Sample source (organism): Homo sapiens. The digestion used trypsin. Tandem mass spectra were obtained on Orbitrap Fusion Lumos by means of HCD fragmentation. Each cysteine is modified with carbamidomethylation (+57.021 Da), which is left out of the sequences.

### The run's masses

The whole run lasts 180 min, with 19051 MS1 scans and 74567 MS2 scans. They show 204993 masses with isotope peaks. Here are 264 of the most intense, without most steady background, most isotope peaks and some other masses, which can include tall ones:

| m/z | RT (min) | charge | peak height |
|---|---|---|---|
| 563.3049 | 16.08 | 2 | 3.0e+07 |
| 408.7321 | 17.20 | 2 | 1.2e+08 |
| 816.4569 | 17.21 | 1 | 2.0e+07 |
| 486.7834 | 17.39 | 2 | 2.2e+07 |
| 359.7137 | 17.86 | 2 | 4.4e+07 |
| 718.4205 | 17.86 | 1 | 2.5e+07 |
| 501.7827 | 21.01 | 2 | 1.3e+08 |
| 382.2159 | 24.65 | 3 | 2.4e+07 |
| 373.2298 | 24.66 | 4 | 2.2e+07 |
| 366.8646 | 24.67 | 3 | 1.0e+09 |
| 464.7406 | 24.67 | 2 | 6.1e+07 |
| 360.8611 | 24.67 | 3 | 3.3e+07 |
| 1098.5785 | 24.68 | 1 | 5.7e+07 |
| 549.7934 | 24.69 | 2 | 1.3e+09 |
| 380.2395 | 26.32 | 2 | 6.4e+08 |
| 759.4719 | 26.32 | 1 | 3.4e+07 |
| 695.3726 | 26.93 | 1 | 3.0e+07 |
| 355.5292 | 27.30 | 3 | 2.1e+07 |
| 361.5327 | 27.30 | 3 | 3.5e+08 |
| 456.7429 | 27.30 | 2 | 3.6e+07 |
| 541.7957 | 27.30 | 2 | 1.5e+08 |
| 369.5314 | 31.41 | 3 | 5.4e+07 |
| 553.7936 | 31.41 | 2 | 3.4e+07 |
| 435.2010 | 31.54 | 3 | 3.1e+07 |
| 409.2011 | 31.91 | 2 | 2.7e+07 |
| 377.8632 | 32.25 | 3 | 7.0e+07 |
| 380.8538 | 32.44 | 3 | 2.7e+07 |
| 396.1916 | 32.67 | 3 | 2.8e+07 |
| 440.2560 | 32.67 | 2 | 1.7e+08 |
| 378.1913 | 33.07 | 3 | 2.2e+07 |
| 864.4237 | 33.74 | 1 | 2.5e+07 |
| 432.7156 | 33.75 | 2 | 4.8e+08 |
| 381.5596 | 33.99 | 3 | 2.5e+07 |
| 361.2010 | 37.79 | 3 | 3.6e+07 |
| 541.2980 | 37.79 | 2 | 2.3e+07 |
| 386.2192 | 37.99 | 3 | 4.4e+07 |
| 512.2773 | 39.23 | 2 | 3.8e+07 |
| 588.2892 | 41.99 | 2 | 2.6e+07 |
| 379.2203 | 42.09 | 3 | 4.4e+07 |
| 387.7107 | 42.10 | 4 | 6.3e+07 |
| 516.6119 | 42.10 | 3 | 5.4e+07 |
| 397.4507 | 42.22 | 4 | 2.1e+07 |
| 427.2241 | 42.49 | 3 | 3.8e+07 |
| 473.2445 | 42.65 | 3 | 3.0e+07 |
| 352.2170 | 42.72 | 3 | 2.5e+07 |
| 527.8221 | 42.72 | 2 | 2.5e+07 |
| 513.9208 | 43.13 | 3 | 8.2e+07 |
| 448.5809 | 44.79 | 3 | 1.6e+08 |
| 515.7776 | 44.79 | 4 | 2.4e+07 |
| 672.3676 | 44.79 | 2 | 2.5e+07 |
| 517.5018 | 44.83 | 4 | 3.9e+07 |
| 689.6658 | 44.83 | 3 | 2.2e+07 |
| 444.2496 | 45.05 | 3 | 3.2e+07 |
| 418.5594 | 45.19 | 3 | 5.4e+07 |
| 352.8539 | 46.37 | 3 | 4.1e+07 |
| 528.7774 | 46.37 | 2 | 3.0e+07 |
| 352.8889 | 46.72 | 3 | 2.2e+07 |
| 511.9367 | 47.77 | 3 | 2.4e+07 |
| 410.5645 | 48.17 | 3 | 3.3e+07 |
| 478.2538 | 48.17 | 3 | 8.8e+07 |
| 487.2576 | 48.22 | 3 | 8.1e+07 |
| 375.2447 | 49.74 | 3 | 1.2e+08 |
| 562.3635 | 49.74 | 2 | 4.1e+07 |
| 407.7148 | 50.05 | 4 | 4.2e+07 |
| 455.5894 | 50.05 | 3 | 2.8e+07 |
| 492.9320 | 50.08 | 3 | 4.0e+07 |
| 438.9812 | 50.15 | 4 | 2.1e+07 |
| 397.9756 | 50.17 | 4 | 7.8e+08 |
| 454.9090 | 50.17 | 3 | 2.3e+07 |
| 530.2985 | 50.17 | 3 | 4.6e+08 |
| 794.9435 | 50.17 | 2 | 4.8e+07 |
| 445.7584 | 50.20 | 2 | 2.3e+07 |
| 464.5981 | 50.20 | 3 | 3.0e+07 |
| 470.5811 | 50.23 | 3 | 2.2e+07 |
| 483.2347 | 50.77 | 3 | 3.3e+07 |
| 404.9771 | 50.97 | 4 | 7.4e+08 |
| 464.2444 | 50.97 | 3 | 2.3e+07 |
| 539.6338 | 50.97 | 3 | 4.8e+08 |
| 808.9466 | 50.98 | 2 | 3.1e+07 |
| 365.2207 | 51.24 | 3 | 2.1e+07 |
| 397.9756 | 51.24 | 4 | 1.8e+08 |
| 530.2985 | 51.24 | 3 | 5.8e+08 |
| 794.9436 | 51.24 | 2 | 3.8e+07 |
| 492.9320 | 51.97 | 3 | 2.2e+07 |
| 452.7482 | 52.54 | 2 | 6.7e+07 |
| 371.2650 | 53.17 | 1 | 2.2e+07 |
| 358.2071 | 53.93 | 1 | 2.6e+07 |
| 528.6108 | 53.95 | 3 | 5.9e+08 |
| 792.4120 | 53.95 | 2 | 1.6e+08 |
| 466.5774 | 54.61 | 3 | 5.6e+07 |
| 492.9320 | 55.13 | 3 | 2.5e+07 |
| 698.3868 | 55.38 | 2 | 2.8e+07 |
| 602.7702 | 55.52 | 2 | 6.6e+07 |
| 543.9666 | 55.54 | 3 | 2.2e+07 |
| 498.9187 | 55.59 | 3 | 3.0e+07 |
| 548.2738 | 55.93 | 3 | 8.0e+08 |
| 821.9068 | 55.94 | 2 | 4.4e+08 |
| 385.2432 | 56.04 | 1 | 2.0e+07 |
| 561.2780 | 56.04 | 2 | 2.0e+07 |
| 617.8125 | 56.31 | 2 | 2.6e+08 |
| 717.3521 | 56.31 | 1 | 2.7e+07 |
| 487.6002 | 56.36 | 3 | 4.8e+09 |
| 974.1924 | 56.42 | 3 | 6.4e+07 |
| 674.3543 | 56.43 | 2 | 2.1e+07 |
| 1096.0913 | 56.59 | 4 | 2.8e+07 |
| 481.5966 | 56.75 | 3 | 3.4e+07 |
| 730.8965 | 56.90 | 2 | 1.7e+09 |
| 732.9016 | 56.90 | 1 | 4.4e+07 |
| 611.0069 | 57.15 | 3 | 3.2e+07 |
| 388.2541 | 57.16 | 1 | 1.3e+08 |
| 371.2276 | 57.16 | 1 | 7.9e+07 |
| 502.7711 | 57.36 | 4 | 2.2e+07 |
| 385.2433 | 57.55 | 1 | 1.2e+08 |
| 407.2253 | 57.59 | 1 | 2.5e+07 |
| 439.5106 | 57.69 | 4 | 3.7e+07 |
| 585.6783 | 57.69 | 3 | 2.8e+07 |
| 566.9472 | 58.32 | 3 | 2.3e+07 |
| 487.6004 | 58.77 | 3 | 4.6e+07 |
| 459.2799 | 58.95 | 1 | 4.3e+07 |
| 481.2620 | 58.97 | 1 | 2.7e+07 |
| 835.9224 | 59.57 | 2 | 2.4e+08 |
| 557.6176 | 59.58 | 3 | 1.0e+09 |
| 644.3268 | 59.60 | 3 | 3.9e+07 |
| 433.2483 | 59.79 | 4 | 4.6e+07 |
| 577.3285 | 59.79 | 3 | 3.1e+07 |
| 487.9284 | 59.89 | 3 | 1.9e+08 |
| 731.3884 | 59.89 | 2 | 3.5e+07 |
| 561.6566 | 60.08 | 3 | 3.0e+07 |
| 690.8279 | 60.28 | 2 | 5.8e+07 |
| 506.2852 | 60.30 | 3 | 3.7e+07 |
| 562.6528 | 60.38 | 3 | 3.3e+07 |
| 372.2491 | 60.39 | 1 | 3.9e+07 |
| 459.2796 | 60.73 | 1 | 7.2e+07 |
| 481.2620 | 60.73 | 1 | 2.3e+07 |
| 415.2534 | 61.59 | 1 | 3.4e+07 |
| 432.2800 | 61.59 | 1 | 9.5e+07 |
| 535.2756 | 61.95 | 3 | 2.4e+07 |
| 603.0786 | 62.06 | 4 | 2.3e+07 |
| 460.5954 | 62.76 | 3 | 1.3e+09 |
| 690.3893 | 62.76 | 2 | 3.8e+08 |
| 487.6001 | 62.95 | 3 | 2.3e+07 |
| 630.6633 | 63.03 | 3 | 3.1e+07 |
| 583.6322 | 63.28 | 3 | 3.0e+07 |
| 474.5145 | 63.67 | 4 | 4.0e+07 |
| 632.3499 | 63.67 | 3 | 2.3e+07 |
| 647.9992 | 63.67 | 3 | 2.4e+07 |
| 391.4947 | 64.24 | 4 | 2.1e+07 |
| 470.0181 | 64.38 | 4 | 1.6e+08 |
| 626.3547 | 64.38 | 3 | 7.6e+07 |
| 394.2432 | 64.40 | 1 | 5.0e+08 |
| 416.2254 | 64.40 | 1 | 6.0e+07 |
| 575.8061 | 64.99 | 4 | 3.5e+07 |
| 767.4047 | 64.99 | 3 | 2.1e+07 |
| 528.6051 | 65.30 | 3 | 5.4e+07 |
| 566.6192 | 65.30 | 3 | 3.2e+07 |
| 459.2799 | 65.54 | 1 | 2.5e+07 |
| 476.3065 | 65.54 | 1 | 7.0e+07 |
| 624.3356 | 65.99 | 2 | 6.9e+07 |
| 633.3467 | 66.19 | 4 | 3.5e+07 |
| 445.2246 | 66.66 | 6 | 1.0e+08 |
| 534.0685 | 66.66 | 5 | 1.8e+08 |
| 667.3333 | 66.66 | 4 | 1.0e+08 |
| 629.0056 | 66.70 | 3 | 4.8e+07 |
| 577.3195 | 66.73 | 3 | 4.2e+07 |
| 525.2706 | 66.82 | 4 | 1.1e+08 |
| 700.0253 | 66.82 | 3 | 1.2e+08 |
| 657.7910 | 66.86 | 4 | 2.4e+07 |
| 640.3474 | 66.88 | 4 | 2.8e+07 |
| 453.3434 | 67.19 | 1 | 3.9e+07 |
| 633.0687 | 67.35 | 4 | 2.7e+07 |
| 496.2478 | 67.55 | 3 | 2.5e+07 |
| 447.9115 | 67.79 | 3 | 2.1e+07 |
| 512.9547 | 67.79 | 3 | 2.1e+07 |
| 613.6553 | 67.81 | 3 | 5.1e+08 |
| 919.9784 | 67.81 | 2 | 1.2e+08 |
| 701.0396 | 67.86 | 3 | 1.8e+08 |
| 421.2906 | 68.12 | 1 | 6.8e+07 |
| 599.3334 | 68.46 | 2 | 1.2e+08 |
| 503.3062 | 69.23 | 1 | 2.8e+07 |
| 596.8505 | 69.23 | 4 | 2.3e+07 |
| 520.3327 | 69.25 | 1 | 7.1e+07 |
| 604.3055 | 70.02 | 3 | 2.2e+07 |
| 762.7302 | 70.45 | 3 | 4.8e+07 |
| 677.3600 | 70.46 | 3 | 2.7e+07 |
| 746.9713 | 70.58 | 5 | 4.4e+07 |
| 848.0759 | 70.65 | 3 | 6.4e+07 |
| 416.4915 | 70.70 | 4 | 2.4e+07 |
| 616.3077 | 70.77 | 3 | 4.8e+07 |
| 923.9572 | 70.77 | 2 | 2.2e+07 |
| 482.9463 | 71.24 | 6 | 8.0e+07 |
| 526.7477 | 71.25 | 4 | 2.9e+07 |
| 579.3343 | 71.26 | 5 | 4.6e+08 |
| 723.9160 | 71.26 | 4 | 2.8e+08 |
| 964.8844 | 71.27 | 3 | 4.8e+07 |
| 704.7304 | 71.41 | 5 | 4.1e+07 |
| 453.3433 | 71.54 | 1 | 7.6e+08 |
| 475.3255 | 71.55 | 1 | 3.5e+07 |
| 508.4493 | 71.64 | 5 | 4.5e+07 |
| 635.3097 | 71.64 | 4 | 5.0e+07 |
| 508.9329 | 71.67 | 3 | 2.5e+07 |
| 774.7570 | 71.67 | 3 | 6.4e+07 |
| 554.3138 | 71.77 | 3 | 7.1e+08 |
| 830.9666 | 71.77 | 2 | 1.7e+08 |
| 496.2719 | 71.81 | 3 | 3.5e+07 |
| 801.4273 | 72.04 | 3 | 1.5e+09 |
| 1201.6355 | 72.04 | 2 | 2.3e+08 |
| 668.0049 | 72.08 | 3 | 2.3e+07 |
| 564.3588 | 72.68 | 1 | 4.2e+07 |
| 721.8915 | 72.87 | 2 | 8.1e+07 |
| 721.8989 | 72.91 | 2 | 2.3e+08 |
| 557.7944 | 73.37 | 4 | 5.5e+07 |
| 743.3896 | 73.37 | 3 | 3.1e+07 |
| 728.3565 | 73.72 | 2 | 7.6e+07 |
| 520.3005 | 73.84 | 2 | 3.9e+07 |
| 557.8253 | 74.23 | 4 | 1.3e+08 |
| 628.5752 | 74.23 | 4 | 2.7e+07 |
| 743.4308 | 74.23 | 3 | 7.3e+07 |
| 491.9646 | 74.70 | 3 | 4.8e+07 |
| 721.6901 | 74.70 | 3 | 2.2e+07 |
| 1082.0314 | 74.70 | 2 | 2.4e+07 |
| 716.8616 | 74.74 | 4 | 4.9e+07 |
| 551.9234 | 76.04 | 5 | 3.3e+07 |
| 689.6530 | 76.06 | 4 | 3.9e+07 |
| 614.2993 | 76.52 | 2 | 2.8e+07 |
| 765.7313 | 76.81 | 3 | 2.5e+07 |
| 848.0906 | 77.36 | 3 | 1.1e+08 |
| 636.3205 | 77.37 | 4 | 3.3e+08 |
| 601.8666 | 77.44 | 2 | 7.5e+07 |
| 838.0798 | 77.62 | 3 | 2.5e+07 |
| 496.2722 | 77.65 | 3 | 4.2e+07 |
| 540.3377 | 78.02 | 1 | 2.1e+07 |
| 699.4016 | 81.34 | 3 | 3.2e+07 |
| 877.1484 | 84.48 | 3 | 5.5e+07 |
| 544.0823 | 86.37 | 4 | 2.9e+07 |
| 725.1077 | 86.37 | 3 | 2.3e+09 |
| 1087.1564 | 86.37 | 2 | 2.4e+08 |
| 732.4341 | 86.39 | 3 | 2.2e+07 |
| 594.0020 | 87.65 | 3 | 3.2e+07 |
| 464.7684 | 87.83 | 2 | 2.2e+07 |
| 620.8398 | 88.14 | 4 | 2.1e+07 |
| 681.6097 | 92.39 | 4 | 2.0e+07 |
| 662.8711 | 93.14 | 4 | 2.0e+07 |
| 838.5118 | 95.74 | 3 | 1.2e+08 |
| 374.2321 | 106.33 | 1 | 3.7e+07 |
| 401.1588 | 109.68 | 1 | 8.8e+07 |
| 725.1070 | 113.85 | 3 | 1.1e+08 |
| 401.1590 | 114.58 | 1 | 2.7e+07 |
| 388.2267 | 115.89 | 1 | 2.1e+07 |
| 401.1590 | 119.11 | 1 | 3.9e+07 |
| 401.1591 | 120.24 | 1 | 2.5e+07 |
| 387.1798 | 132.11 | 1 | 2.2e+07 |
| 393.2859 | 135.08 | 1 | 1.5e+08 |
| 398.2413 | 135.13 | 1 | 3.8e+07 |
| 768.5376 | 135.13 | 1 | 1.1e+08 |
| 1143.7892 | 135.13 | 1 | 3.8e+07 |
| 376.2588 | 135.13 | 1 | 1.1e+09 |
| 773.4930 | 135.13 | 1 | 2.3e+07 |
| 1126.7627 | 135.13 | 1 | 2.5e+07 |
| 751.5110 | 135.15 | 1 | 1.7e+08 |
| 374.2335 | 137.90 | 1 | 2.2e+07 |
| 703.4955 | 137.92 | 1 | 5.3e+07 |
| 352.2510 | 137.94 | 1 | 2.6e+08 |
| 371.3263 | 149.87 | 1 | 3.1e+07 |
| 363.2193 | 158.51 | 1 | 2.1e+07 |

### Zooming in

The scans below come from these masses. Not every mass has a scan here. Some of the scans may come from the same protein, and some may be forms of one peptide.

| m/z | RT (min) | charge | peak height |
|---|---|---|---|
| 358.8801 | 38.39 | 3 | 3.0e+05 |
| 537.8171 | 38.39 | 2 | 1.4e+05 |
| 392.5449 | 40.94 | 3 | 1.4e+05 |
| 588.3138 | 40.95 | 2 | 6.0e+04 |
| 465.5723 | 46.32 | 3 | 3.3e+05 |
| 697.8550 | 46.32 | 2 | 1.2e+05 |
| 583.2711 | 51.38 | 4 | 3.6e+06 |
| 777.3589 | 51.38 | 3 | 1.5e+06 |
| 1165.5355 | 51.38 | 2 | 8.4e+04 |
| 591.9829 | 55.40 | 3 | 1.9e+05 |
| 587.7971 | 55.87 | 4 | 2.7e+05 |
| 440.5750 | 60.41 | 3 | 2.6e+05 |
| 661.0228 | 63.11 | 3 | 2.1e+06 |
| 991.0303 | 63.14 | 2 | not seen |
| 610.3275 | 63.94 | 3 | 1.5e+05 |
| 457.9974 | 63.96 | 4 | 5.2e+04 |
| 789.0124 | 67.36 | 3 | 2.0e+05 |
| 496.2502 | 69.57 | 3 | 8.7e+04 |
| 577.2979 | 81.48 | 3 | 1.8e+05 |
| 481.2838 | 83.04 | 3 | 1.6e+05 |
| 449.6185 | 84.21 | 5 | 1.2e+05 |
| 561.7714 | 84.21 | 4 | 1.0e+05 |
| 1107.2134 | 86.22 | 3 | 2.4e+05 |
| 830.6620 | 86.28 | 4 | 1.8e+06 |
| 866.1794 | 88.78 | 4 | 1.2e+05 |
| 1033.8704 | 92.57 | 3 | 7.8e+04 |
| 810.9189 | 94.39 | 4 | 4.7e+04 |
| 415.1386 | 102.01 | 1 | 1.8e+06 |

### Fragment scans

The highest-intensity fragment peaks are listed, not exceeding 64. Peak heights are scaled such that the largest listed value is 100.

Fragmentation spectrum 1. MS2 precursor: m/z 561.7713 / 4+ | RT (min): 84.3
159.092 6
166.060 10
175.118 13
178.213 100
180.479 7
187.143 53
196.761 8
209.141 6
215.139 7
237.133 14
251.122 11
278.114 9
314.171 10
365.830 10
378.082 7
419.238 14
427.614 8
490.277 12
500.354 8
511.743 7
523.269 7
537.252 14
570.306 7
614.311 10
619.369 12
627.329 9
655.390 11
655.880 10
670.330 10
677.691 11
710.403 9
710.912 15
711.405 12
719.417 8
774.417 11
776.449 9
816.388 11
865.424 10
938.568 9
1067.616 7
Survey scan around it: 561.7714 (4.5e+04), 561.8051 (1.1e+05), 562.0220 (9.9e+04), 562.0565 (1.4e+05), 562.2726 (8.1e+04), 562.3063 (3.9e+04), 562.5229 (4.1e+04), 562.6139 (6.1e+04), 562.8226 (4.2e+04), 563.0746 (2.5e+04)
Annotation: 175.118: y1, 419.238: y3, 490.277: y4, 627.329: y5, 314.171: y5++, 774.417: y6, 865.424: y14++, 237.133: b2, 614.311: b5, 209.141: a2, 159.092: imm W
Match: VHFMVSLDHSMWFHAPFR (0.90)
Source protein: Acyl-coenzyme A thioesterase 8 (ACOT8, O14734)

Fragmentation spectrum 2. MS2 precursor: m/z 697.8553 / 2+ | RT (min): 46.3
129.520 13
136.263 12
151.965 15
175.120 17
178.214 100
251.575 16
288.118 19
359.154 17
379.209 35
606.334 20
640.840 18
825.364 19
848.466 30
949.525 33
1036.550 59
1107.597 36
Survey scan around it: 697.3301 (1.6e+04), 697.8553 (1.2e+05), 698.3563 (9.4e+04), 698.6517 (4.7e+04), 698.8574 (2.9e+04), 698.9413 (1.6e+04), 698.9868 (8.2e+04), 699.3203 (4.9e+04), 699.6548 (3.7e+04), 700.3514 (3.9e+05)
Annotation: 175.120: y1, 379.209: y3, 606.334: y5, 848.466: y6, 949.525: y7, 1036.550: y8, 1107.597: y9, 288.118: b3, 359.154: b4
Match: GTEASTK[GG]NIFGR (0.99)
Source protein: CDK5 regulatory subunit-associated protein 3 (CDK5RAP3, Q96JB5)

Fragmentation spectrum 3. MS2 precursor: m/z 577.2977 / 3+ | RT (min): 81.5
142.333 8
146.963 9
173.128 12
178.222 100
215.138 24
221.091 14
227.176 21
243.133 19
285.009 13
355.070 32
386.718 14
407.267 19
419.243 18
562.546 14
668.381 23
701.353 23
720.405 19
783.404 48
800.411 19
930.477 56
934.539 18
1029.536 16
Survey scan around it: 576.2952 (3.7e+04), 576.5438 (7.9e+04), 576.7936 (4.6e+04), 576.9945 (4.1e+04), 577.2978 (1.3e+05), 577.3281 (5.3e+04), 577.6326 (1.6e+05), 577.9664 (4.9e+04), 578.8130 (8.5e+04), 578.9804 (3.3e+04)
Annotation: 407.267: y3, 668.381: y5, 783.404: y6, 930.477: y7, 1029.536: y8, 243.133: b2, 701.353: b5, 800.411: b6, 215.138: a2
Match: LEDK[GG]TVFDNFFIK (0.99)
Source protein: DNA-dependent metalloprotease SPRTN (SPRTN, Q9H040)

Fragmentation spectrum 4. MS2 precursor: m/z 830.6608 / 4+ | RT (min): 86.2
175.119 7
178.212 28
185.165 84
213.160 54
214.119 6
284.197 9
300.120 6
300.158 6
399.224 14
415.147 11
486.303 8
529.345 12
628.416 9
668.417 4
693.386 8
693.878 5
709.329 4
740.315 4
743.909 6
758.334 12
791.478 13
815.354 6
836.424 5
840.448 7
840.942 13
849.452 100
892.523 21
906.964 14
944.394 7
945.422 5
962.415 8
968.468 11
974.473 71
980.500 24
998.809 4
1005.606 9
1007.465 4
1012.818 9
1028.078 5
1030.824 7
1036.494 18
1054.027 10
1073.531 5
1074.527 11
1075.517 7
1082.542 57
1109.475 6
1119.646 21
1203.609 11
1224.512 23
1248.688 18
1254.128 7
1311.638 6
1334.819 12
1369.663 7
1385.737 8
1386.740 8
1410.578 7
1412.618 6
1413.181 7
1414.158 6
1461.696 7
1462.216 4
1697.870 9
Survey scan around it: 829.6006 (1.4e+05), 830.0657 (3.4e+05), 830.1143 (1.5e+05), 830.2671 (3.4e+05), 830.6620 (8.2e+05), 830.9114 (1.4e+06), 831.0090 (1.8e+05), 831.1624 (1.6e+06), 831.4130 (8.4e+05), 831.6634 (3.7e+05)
Annotation: 175.119: y1, 529.345: y4, 628.416: y5, 791.478: y6, 892.523: y7, 1005.606: y8, 1119.646: y9, 1248.688: y10, 1385.737: y11, 693.386: y11++, 743.909: y12++, 849.452: y14++, 906.964: y15++, 980.500: y16++, 1054.027: y17++, 1082.542: y18++, 1203.609: y19++, 1254.128: y20++, 836.424: y20+++, 1311.638: y21++, 974.473: y24+++, 1012.818: y25+++, 1036.494: y26+++, 213.160: b2, 284.197: b3, 399.224: b4, 840.448: y14-H2O++, 840.942: y14-NH3++, 1073.531: y18-H2O++, 185.165: a2, 300.120: internal-DPS, 415.147: internal-DPSD, 758.334: internal-PSDDTK[GG], 1386.740: y11 isotope
Match: VLADPSDDTK[GG]GFFDPNTHENLTYVQLLR (0.99)
Source protein: Epiplakin (EPPK1, P58107)

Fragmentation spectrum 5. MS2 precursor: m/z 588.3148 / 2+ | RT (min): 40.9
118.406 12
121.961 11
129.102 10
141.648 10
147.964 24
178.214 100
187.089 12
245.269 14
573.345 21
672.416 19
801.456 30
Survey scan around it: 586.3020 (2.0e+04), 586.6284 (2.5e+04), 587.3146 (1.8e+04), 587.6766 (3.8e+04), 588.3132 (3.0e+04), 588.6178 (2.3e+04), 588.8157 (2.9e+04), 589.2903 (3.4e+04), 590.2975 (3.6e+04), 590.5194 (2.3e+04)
Annotation: 573.345: y4, 672.416: y5, 801.456: y6
Match: AATMEVK[GG]VGR (0.90)
Source protein: Epiplakin (EPPK1, P58107)

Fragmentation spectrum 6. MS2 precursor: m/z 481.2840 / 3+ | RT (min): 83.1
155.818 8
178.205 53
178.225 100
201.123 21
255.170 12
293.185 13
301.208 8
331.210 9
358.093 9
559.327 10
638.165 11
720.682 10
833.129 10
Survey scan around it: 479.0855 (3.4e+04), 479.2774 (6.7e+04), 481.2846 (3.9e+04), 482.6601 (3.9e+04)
Annotation: 331.210: y3, 201.123: b2
Match: LSVEDAVKVGLVGR (0.55)
Source protein: Epiplakin (EPPK1, P58107), if the peptide is right

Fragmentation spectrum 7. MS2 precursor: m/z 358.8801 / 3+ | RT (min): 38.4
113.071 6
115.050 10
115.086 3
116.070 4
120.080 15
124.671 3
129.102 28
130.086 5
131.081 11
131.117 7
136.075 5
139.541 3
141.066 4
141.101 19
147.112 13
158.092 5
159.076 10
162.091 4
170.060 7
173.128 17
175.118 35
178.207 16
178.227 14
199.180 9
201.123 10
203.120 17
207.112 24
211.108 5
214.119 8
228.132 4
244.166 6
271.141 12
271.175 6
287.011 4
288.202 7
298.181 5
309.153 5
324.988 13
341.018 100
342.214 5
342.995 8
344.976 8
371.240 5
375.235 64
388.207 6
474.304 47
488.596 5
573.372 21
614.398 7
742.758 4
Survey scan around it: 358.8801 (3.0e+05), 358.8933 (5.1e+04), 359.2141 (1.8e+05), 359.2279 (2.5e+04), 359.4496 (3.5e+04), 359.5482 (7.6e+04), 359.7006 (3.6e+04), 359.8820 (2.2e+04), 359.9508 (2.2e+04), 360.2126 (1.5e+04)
Annotation: 175.118: y1, 288.202: y2, 375.235: y3, 474.304: y4, 573.372: y5, 159.076: b2, 158.092: y1-NH3, 271.175: y2-NH3, 141.066: b2-H2O, 131.081: a2
Match: GTTK[GG]VVSIR (0.99)
Source protein: Zinc finger MYM-type protein 3 (ZMYM3, Q14202)

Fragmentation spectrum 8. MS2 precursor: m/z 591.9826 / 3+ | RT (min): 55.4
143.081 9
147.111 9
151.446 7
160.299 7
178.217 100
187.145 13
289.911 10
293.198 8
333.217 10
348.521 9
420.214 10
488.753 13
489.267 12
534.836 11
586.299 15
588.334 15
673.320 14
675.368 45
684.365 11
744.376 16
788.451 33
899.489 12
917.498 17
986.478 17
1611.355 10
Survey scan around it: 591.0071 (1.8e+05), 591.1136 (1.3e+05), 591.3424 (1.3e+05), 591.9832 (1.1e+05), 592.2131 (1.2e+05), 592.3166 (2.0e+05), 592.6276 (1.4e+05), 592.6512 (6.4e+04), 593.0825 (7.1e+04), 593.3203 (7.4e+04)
Annotation: 147.111: y1, 489.267: y4, 588.334: y5, 675.368: y6, 788.451: y7, 917.498: y8, 143.081: b2, 586.299: b6, 673.320: b7, 744.376: b8, 986.478: b10, 899.489: y8-H2O, 420.214: b9-H2O++
Match: AAGK[GG]SGSALELSVENVK (0.99)
Source protein: Protein phosphatase 1B (PPM1B, O75688)

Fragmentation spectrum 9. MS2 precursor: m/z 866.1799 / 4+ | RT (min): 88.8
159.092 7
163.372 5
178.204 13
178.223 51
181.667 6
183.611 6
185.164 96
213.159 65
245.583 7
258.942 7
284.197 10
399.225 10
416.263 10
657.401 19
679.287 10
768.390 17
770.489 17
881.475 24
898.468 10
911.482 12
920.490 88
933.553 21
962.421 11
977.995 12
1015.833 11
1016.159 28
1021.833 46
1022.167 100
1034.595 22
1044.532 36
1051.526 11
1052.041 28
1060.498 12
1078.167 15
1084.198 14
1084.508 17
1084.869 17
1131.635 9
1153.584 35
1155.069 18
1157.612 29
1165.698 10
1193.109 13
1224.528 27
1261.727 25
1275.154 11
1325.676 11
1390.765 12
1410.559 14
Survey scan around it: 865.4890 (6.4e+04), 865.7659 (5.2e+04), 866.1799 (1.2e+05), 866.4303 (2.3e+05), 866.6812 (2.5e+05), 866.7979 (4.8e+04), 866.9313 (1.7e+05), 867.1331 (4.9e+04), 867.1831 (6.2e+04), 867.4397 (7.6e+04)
Annotation: 416.263: y3, 657.401: y5, 770.489: y6, 933.553: y7, 1034.595: y8, 1261.727: y10, 1390.765: y11, 920.490: y15++, 977.995: y16++, 1051.526: y17++, 1153.584: y19++, 1021.833: y25+++, 213.159: b2, 284.197: b3, 399.225: b4, 1016.159: b26+++, 911.482: y15-H2O++, 185.164: a2, 1022.167: y25+++ isotope
Match: VLADPSDDTK[GG]GFFDPNTHENLTYLQLLQR (0.99)
Source protein: Epiplakin (EPPK1, P58107)

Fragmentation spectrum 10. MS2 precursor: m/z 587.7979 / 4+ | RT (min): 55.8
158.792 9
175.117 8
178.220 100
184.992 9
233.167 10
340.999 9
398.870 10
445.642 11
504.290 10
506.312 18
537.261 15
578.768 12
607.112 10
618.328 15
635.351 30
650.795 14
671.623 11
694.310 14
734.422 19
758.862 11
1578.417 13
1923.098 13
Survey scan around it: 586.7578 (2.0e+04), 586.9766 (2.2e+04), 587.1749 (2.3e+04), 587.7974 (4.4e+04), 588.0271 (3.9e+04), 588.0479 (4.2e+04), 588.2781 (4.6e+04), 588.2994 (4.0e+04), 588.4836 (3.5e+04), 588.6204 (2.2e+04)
Annotation: 175.117: y1, 506.312: y4, 635.351: y5, 734.422: y6, 650.795: b10++, 694.310: b11++, 618.328: y5-NH3
Match: CK[GG]ANHPHNVQSQVVEAFIR (0.90)
Source protein: Death domain-containing protein CRADD (CRADD, P78560)

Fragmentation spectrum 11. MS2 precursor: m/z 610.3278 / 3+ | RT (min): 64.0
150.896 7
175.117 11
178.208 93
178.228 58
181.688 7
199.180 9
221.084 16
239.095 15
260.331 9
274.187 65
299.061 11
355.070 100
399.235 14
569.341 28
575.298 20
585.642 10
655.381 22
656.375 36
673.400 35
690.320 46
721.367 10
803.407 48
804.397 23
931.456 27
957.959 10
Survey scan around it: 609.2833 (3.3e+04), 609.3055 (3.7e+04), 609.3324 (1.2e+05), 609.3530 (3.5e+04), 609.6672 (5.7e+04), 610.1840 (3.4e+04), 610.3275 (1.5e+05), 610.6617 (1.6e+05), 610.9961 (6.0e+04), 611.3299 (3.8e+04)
Annotation: 175.117: y1, 274.187: y2, 575.298: y4, 690.320: y5, 803.407: y6, 931.456: y7, 399.235: b3, 569.341: b5, 656.375: b6
Match: RLEGLSK[GG]QLDWDVR (0.99)
Source protein: Ceramide synthase 6 (CERS6, Q6ZMG9)

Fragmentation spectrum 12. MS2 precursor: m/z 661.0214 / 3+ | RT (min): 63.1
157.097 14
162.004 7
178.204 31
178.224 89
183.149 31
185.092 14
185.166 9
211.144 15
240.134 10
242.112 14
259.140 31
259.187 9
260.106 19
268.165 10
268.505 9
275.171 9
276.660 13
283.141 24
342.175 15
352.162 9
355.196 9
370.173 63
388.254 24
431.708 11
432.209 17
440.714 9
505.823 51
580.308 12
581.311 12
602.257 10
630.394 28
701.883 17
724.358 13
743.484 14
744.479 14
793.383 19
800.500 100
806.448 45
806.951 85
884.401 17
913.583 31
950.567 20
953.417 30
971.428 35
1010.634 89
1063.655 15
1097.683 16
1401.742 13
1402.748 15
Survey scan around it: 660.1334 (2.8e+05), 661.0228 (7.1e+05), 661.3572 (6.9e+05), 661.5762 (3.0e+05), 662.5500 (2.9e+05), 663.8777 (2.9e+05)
Annotation: 275.171: y2, 388.254: y3, 630.394: y4, 743.484: y5, 800.500: y6, 913.583: y7, 1010.634: y8, 505.823: y8++, 1097.683: y9, 1401.742: y12, 806.448: y14++, 185.092: b2, 242.112: b3, 370.173: b4, 580.308: b6, 724.358: b8, 884.401: b9, 971.428: b10, 352.162: b4-H2O, 953.417: b10-H2O, 157.097: a2, 342.175: a4, 183.149: internal-PI-CO, 211.144: internal-PI, 268.165: internal-PIG, 283.141: internal-PGQ, 355.196: internal-PIGS, 602.257: internal-PIGSCS, 806.951: y14++ isotope, 1402.748: y12 isotope
Match: SPGQPIGSCSPLGLK[GG]LQK (0.99)
Source protein: tRNA (guanosine(18)-2'-O)-methyltransferase TARBP1 (TARBP1, Q13395)

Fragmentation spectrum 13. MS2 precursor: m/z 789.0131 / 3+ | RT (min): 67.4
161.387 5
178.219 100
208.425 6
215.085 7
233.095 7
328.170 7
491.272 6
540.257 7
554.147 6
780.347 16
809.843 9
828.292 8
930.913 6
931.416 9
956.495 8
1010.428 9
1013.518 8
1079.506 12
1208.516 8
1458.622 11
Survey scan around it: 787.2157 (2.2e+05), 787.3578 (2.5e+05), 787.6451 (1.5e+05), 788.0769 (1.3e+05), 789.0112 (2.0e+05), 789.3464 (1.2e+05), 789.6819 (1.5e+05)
Annotation: 780.347: y7, 1079.506: y9, 540.257: y9++, 809.843: y13++, 1010.428: y17++, 233.095: b2, 215.085: b2-H2O, 328.170: b3-H2O
Match: MTLCAGICSYEGK[GG]GGMCSIR (0.90)
Source protein: DNA-dependent metalloprotease SPRTN (SPRTN, Q9H040)

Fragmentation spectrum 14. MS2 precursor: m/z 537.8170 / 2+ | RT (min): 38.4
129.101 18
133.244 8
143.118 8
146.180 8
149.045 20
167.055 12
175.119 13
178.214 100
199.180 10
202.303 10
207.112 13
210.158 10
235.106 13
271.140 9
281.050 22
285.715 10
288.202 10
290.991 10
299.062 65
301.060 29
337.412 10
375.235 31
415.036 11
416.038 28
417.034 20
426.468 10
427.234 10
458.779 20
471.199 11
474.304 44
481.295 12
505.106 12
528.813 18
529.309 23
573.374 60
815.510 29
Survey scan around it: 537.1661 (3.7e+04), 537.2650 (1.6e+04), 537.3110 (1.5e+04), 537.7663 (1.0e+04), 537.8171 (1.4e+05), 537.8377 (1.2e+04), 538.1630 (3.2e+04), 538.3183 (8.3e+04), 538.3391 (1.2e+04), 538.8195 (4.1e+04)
Same neutral mass as scan 7, at another charge and at about the same time. Recurring here: scan 7's y1, y2, y3, y4 and y5.
Annotation: 175.119: y1, 288.202: y2, 375.235: y3, 474.304: y4, 573.374: y5, 815.510: y6, 458.779: y7++, 528.813: prec-H2O++, 529.309: prec-NH3++
Match: GTTK[GG]VVSIR (0.99)
Source protein: Zinc finger MYM-type protein 3 (ZMYM3, Q14202)

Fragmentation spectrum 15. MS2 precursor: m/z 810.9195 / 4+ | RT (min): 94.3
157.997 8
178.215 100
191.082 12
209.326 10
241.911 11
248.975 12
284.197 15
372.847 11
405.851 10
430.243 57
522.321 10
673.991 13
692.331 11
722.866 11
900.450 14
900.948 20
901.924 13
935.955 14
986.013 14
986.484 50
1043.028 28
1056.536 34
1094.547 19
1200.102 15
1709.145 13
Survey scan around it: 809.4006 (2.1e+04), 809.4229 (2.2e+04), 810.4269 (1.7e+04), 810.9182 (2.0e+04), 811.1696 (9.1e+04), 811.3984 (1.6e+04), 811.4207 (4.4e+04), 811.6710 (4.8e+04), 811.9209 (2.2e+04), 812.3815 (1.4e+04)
Annotation: 430.243: y4, 692.331: y6, 986.484: y8, 900.450: y14++, 935.955: y15++, 1043.028: y17++, 1200.102: y20++, 284.197: b3, 900.948: y14++ isotope
Match: LGLLDTQTSQVLTAVDKDNK[GG]FFFDPSAR (0.60); LGLLDTQTSQVLTAVDK[GG]DNKFFFDPSAR (0.30)
Same sequence; the site is what is uncertain.
Source protein: Epiplakin (EPPK1, P58107)

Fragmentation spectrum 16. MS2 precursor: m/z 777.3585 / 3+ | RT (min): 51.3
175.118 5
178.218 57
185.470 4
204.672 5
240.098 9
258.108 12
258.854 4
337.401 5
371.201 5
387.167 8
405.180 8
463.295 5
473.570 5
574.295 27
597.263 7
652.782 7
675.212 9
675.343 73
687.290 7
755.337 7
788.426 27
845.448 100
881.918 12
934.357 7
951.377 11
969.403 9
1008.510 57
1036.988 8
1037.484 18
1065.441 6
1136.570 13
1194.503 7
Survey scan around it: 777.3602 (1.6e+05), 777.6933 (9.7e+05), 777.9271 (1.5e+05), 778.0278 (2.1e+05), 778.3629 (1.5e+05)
Annotation: 175.118: y1, 574.295: y5, 675.343: y6, 788.426: y7, 845.448: y8, 1008.510: y9, 1136.570: y10, 881.918: y14++, 1036.988: y16++, 258.108: b2, 405.180: b3, 1194.503: b8, 371.201: y3-NH3, 240.098: b2-H2O, 387.167: b3-H2O, 687.290: b5-H2O, 934.357: b7-H2O, 652.782: b9-H2O++, 1037.484: y16++ isotope
Match: EQFYHSCK[GG]QYGITGENVR (0.99)
Source protein: CDK5 regulatory subunit-associated protein 3 (CDK5RAP3, Q96JB5)

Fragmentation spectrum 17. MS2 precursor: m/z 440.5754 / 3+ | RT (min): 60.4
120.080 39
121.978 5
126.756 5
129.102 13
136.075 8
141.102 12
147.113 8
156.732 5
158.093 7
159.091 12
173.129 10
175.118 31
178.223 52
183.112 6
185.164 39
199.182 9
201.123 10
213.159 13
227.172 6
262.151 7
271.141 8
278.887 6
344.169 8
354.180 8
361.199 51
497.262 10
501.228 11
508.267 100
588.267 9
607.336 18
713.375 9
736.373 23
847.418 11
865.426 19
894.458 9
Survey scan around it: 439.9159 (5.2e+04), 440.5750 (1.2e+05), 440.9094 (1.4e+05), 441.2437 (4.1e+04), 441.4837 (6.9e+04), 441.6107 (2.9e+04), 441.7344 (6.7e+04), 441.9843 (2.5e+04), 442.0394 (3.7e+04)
Annotation: 175.118: y1, 361.199: y2, 508.267: y3, 607.336: y4, 736.373: y5, 865.426: y6, 213.159: b2, 713.375: b5, 158.093: y1-NH3, 344.169: y2-NH3, 847.418: y6-H2O, 185.164: a2, 501.228: internal-K[GG]EE, 120.080: imm F, 159.091: imm W
Match: LVK[GG]EEVFWR (0.99)
Source protein: Synapse-associated protein 1 (SYAP1, Q96A49)

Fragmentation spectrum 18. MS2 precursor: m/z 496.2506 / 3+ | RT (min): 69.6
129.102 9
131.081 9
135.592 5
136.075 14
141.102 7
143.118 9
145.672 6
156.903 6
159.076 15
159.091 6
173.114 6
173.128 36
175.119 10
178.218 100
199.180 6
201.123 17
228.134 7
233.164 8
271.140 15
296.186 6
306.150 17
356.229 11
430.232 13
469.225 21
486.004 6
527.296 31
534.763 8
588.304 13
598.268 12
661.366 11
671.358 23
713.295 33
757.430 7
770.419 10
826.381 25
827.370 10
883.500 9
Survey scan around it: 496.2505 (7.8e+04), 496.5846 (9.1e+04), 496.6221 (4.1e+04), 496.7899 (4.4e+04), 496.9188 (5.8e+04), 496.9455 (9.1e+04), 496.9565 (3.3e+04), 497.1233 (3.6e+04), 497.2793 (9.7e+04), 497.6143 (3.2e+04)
Annotation: 175.119: y1, 469.225: y3, 598.268: y4, 713.295: y5, 826.381: y6, 534.763: y7++, 159.076: b2, 306.150: b3, 661.366: b5, 757.430: b6-NH3, 131.081: a2, 136.075: imm Y
Match: TGFLK[GG]IDEYMR (0.99)
Source protein: Protein phosphatase 1B (PPM1B, O75688)

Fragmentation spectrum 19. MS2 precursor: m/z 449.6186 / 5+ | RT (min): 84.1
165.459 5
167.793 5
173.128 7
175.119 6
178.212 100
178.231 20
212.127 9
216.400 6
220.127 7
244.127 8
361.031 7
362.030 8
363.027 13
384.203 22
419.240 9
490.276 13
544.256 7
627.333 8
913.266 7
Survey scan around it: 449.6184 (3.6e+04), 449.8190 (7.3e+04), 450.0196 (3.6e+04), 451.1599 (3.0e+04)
The same neutral mass as scan 1, at another charge and at about the same time. Shared peaks include scan 1's y1, y3, y4 and y5.
Annotation: 175.119: y1, 419.240: y3, 490.276: y4, 627.333: y5, 544.256: y13+++, 384.203: b3
Match: VHFMVSLDHSMWFHAPFR (0.90)
Source protein: Acyl-coenzyme A thioesterase 8 (ACOT8, O14734)

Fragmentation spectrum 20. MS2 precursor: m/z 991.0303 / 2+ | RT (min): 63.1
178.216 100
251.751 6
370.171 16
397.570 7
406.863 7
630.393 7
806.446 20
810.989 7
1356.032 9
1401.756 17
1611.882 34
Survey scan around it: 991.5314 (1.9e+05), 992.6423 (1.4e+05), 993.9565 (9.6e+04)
Same neutral mass as scan 12, at another charge and at about the same time. The peaks in common include that scan's b4, y4, y12 and y14++.
Annotation: 630.393: y4, 1401.756: y12, 1611.882: y14, 806.446: y14++, 370.171: b4
Match: SPGQPIGSCSPLGLK[GG]LQK (0.55)
Source protein: tRNA (guanosine(18)-2'-O)-methyltransferase TARBP1 (TARBP1, Q13395), if the peptide is right

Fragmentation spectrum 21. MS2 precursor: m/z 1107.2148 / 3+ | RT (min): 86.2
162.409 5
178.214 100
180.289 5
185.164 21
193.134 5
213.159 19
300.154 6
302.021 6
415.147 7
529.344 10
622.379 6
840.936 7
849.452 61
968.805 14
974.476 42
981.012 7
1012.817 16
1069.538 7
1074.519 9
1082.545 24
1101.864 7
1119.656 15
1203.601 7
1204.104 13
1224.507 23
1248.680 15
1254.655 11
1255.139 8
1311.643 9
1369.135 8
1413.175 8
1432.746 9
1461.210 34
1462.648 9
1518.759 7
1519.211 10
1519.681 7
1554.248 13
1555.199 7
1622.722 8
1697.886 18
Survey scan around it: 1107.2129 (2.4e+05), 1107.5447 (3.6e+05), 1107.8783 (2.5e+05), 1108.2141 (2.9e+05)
The same neutral mass as scan 4, in a different charge state and at about the same time. Shared peaks include that scan's y4, y9, y10, y14++, y18++, y19++, y21++ and y25+++.
Annotation: 529.344: y4, 1119.656: y9, 1248.680: y10, 1697.886: y14, 849.452: y14++, 1082.545: y18++, 1203.601: y19++, 1311.643: y21++, 1461.210: y24++, 1012.817: y25+++, 1554.248: y26++, 213.159: b2, 1622.722: b14, 840.936: y14-NH3++, 185.164: a2, 300.154: internal-LAD, 415.147: internal-DPSD, 1204.104: y19++ isotope
Match: VLADPSDDTK[GG]GFFDPNTHENLTYVQLLR (0.90)
Source protein: Epiplakin (EPPK1, P58107)

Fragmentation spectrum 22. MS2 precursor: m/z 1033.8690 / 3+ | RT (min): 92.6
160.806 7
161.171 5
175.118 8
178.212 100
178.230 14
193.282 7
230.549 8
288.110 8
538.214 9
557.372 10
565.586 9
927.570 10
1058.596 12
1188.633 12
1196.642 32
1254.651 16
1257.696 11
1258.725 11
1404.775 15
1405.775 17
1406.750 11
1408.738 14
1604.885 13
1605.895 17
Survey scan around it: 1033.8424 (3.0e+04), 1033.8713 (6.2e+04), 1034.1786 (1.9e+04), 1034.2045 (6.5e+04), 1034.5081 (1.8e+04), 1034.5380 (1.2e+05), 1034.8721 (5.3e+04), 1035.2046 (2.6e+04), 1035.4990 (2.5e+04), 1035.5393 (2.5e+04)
Annotation: 175.118: y1, 557.372: y5, 927.570: y7, 1058.596: y8, 1257.696: y10, 1404.775: y11, 1604.885: y13, 1196.642: y20++, 1405.775: y11 isotope, 1605.895: y13 isotope
Match: AVTGYTDPYTGQQISLFQAMQK[GG]GLIVR (0.90)
Source protein: Epiplakin (EPPK1, P58107)

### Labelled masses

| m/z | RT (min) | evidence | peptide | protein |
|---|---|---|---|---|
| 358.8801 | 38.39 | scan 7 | GTTK[GG]VVSIR | ZMYM3 |
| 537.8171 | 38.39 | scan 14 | GTTK[GG]VVSIR | ZMYM3 |
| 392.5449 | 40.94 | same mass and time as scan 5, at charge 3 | AATMEVK[GG]VGR | EPPK1 |
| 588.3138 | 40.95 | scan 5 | AATMEVK[GG]VGR | EPPK1 |
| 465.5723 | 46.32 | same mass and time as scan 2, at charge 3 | GTEASTK[GG]NIFGR | CDK5RAP3 |
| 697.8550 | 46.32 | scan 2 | GTEASTK[GG]NIFGR | CDK5RAP3 |
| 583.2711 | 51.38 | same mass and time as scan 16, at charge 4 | EQFYHSCK[GG]QYGITGENVR | CDK5RAP3 |
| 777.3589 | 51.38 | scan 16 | EQFYHSCK[GG]QYGITGENVR | CDK5RAP3 |
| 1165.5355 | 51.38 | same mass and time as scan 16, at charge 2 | EQFYHSCK[GG]QYGITGENVR | CDK5RAP3 |
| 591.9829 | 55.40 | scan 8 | AAGK[GG]SGSALELSVENVK | PPM1B |
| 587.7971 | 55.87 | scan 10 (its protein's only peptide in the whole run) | CK[GG]ANHPHNVQSQVVEAFIR | CRADD (rests on one peptide) |
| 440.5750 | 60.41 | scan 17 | LVK[GG]EEVFWR | SYAP1 |
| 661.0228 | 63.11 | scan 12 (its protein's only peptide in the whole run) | SPGQPIGSCSPLGLK[GG]LQK | TARBP1 (rests on one peptide) |
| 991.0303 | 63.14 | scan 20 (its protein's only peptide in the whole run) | SPGQPIGSCSPLGLK[GG]LQK (uncertain) | TARBP1, if the peptide is right (rests on one peptide) |
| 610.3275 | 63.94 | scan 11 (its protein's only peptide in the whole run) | RLEGLSK[GG]QLDWDVR | CERS6 (rests on one peptide) |
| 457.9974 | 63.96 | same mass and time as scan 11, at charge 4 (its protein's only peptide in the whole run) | RLEGLSK[GG]QLDWDVR | CERS6 (rests on one peptide) |
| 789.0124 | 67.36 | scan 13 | MTLCAGICSYEGK[GG]GGMCSIR | SPRTN |
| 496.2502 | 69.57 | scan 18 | TGFLK[GG]IDEYMR | PPM1B |
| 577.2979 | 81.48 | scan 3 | LEDK[GG]TVFDNFFIK | SPRTN |
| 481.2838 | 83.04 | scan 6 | LSVEDAVKVGLVGR (uncertain) | EPPK1, if the peptide is right |
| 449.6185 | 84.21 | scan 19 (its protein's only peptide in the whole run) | VHFMVSLDHSMWFHAPFR | ACOT8 (rests on one peptide) |
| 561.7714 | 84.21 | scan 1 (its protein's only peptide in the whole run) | VHFMVSLDHSMWFHAPFR | ACOT8 (rests on one peptide) |
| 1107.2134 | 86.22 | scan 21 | VLADPSDDTK[GG]GFFDPNTHENLTYVQLLR | EPPK1 |
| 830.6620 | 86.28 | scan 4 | VLADPSDDTK[GG]GFFDPNTHENLTYVQLLR | EPPK1 |
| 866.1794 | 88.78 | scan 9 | VLADPSDDTK[GG]GFFDPNTHENLTYLQLLQR | EPPK1 |
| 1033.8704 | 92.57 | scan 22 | AVTGYTDPYTGQQISLFQAMQK[GG]GLIVR | EPPK1 |
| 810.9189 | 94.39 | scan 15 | LGLLDTQTSQVLTAVDKDNK[GG]FFFDPSAR (site uncertain) | EPPK1 |
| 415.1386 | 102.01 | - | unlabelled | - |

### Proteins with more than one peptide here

- Scans 2 and 16: 2 peptides of CDK5 regulatory subunit-associated protein 3 (CDK5RAP3, Q96JB5). These scans cover residues 77-88 and 159-176 of its 506 residues.
- Scans 3 and 13: 2 peptides of DNA-dependent metalloprotease SPRTN (SPRTN, Q9H040). These scans cover residues 72-91 and 411-423 of its 489 residues.
- Scans 4, 5, 9, 15, 21 and 22: 5 peptides of Epiplakin (EPPK1, P58107). These scans cover residues 687-713, 1382-1409, 2375-2402, 2519-2528 and 5043-5071 of its 5088 residues. Scan 6 may belong here too.
- Scans 8 and 18: 2 peptides of Protein phosphatase 1B (PPM1B, O75688). These scans cover residues 87-103 and 108-118 of its 479 residues.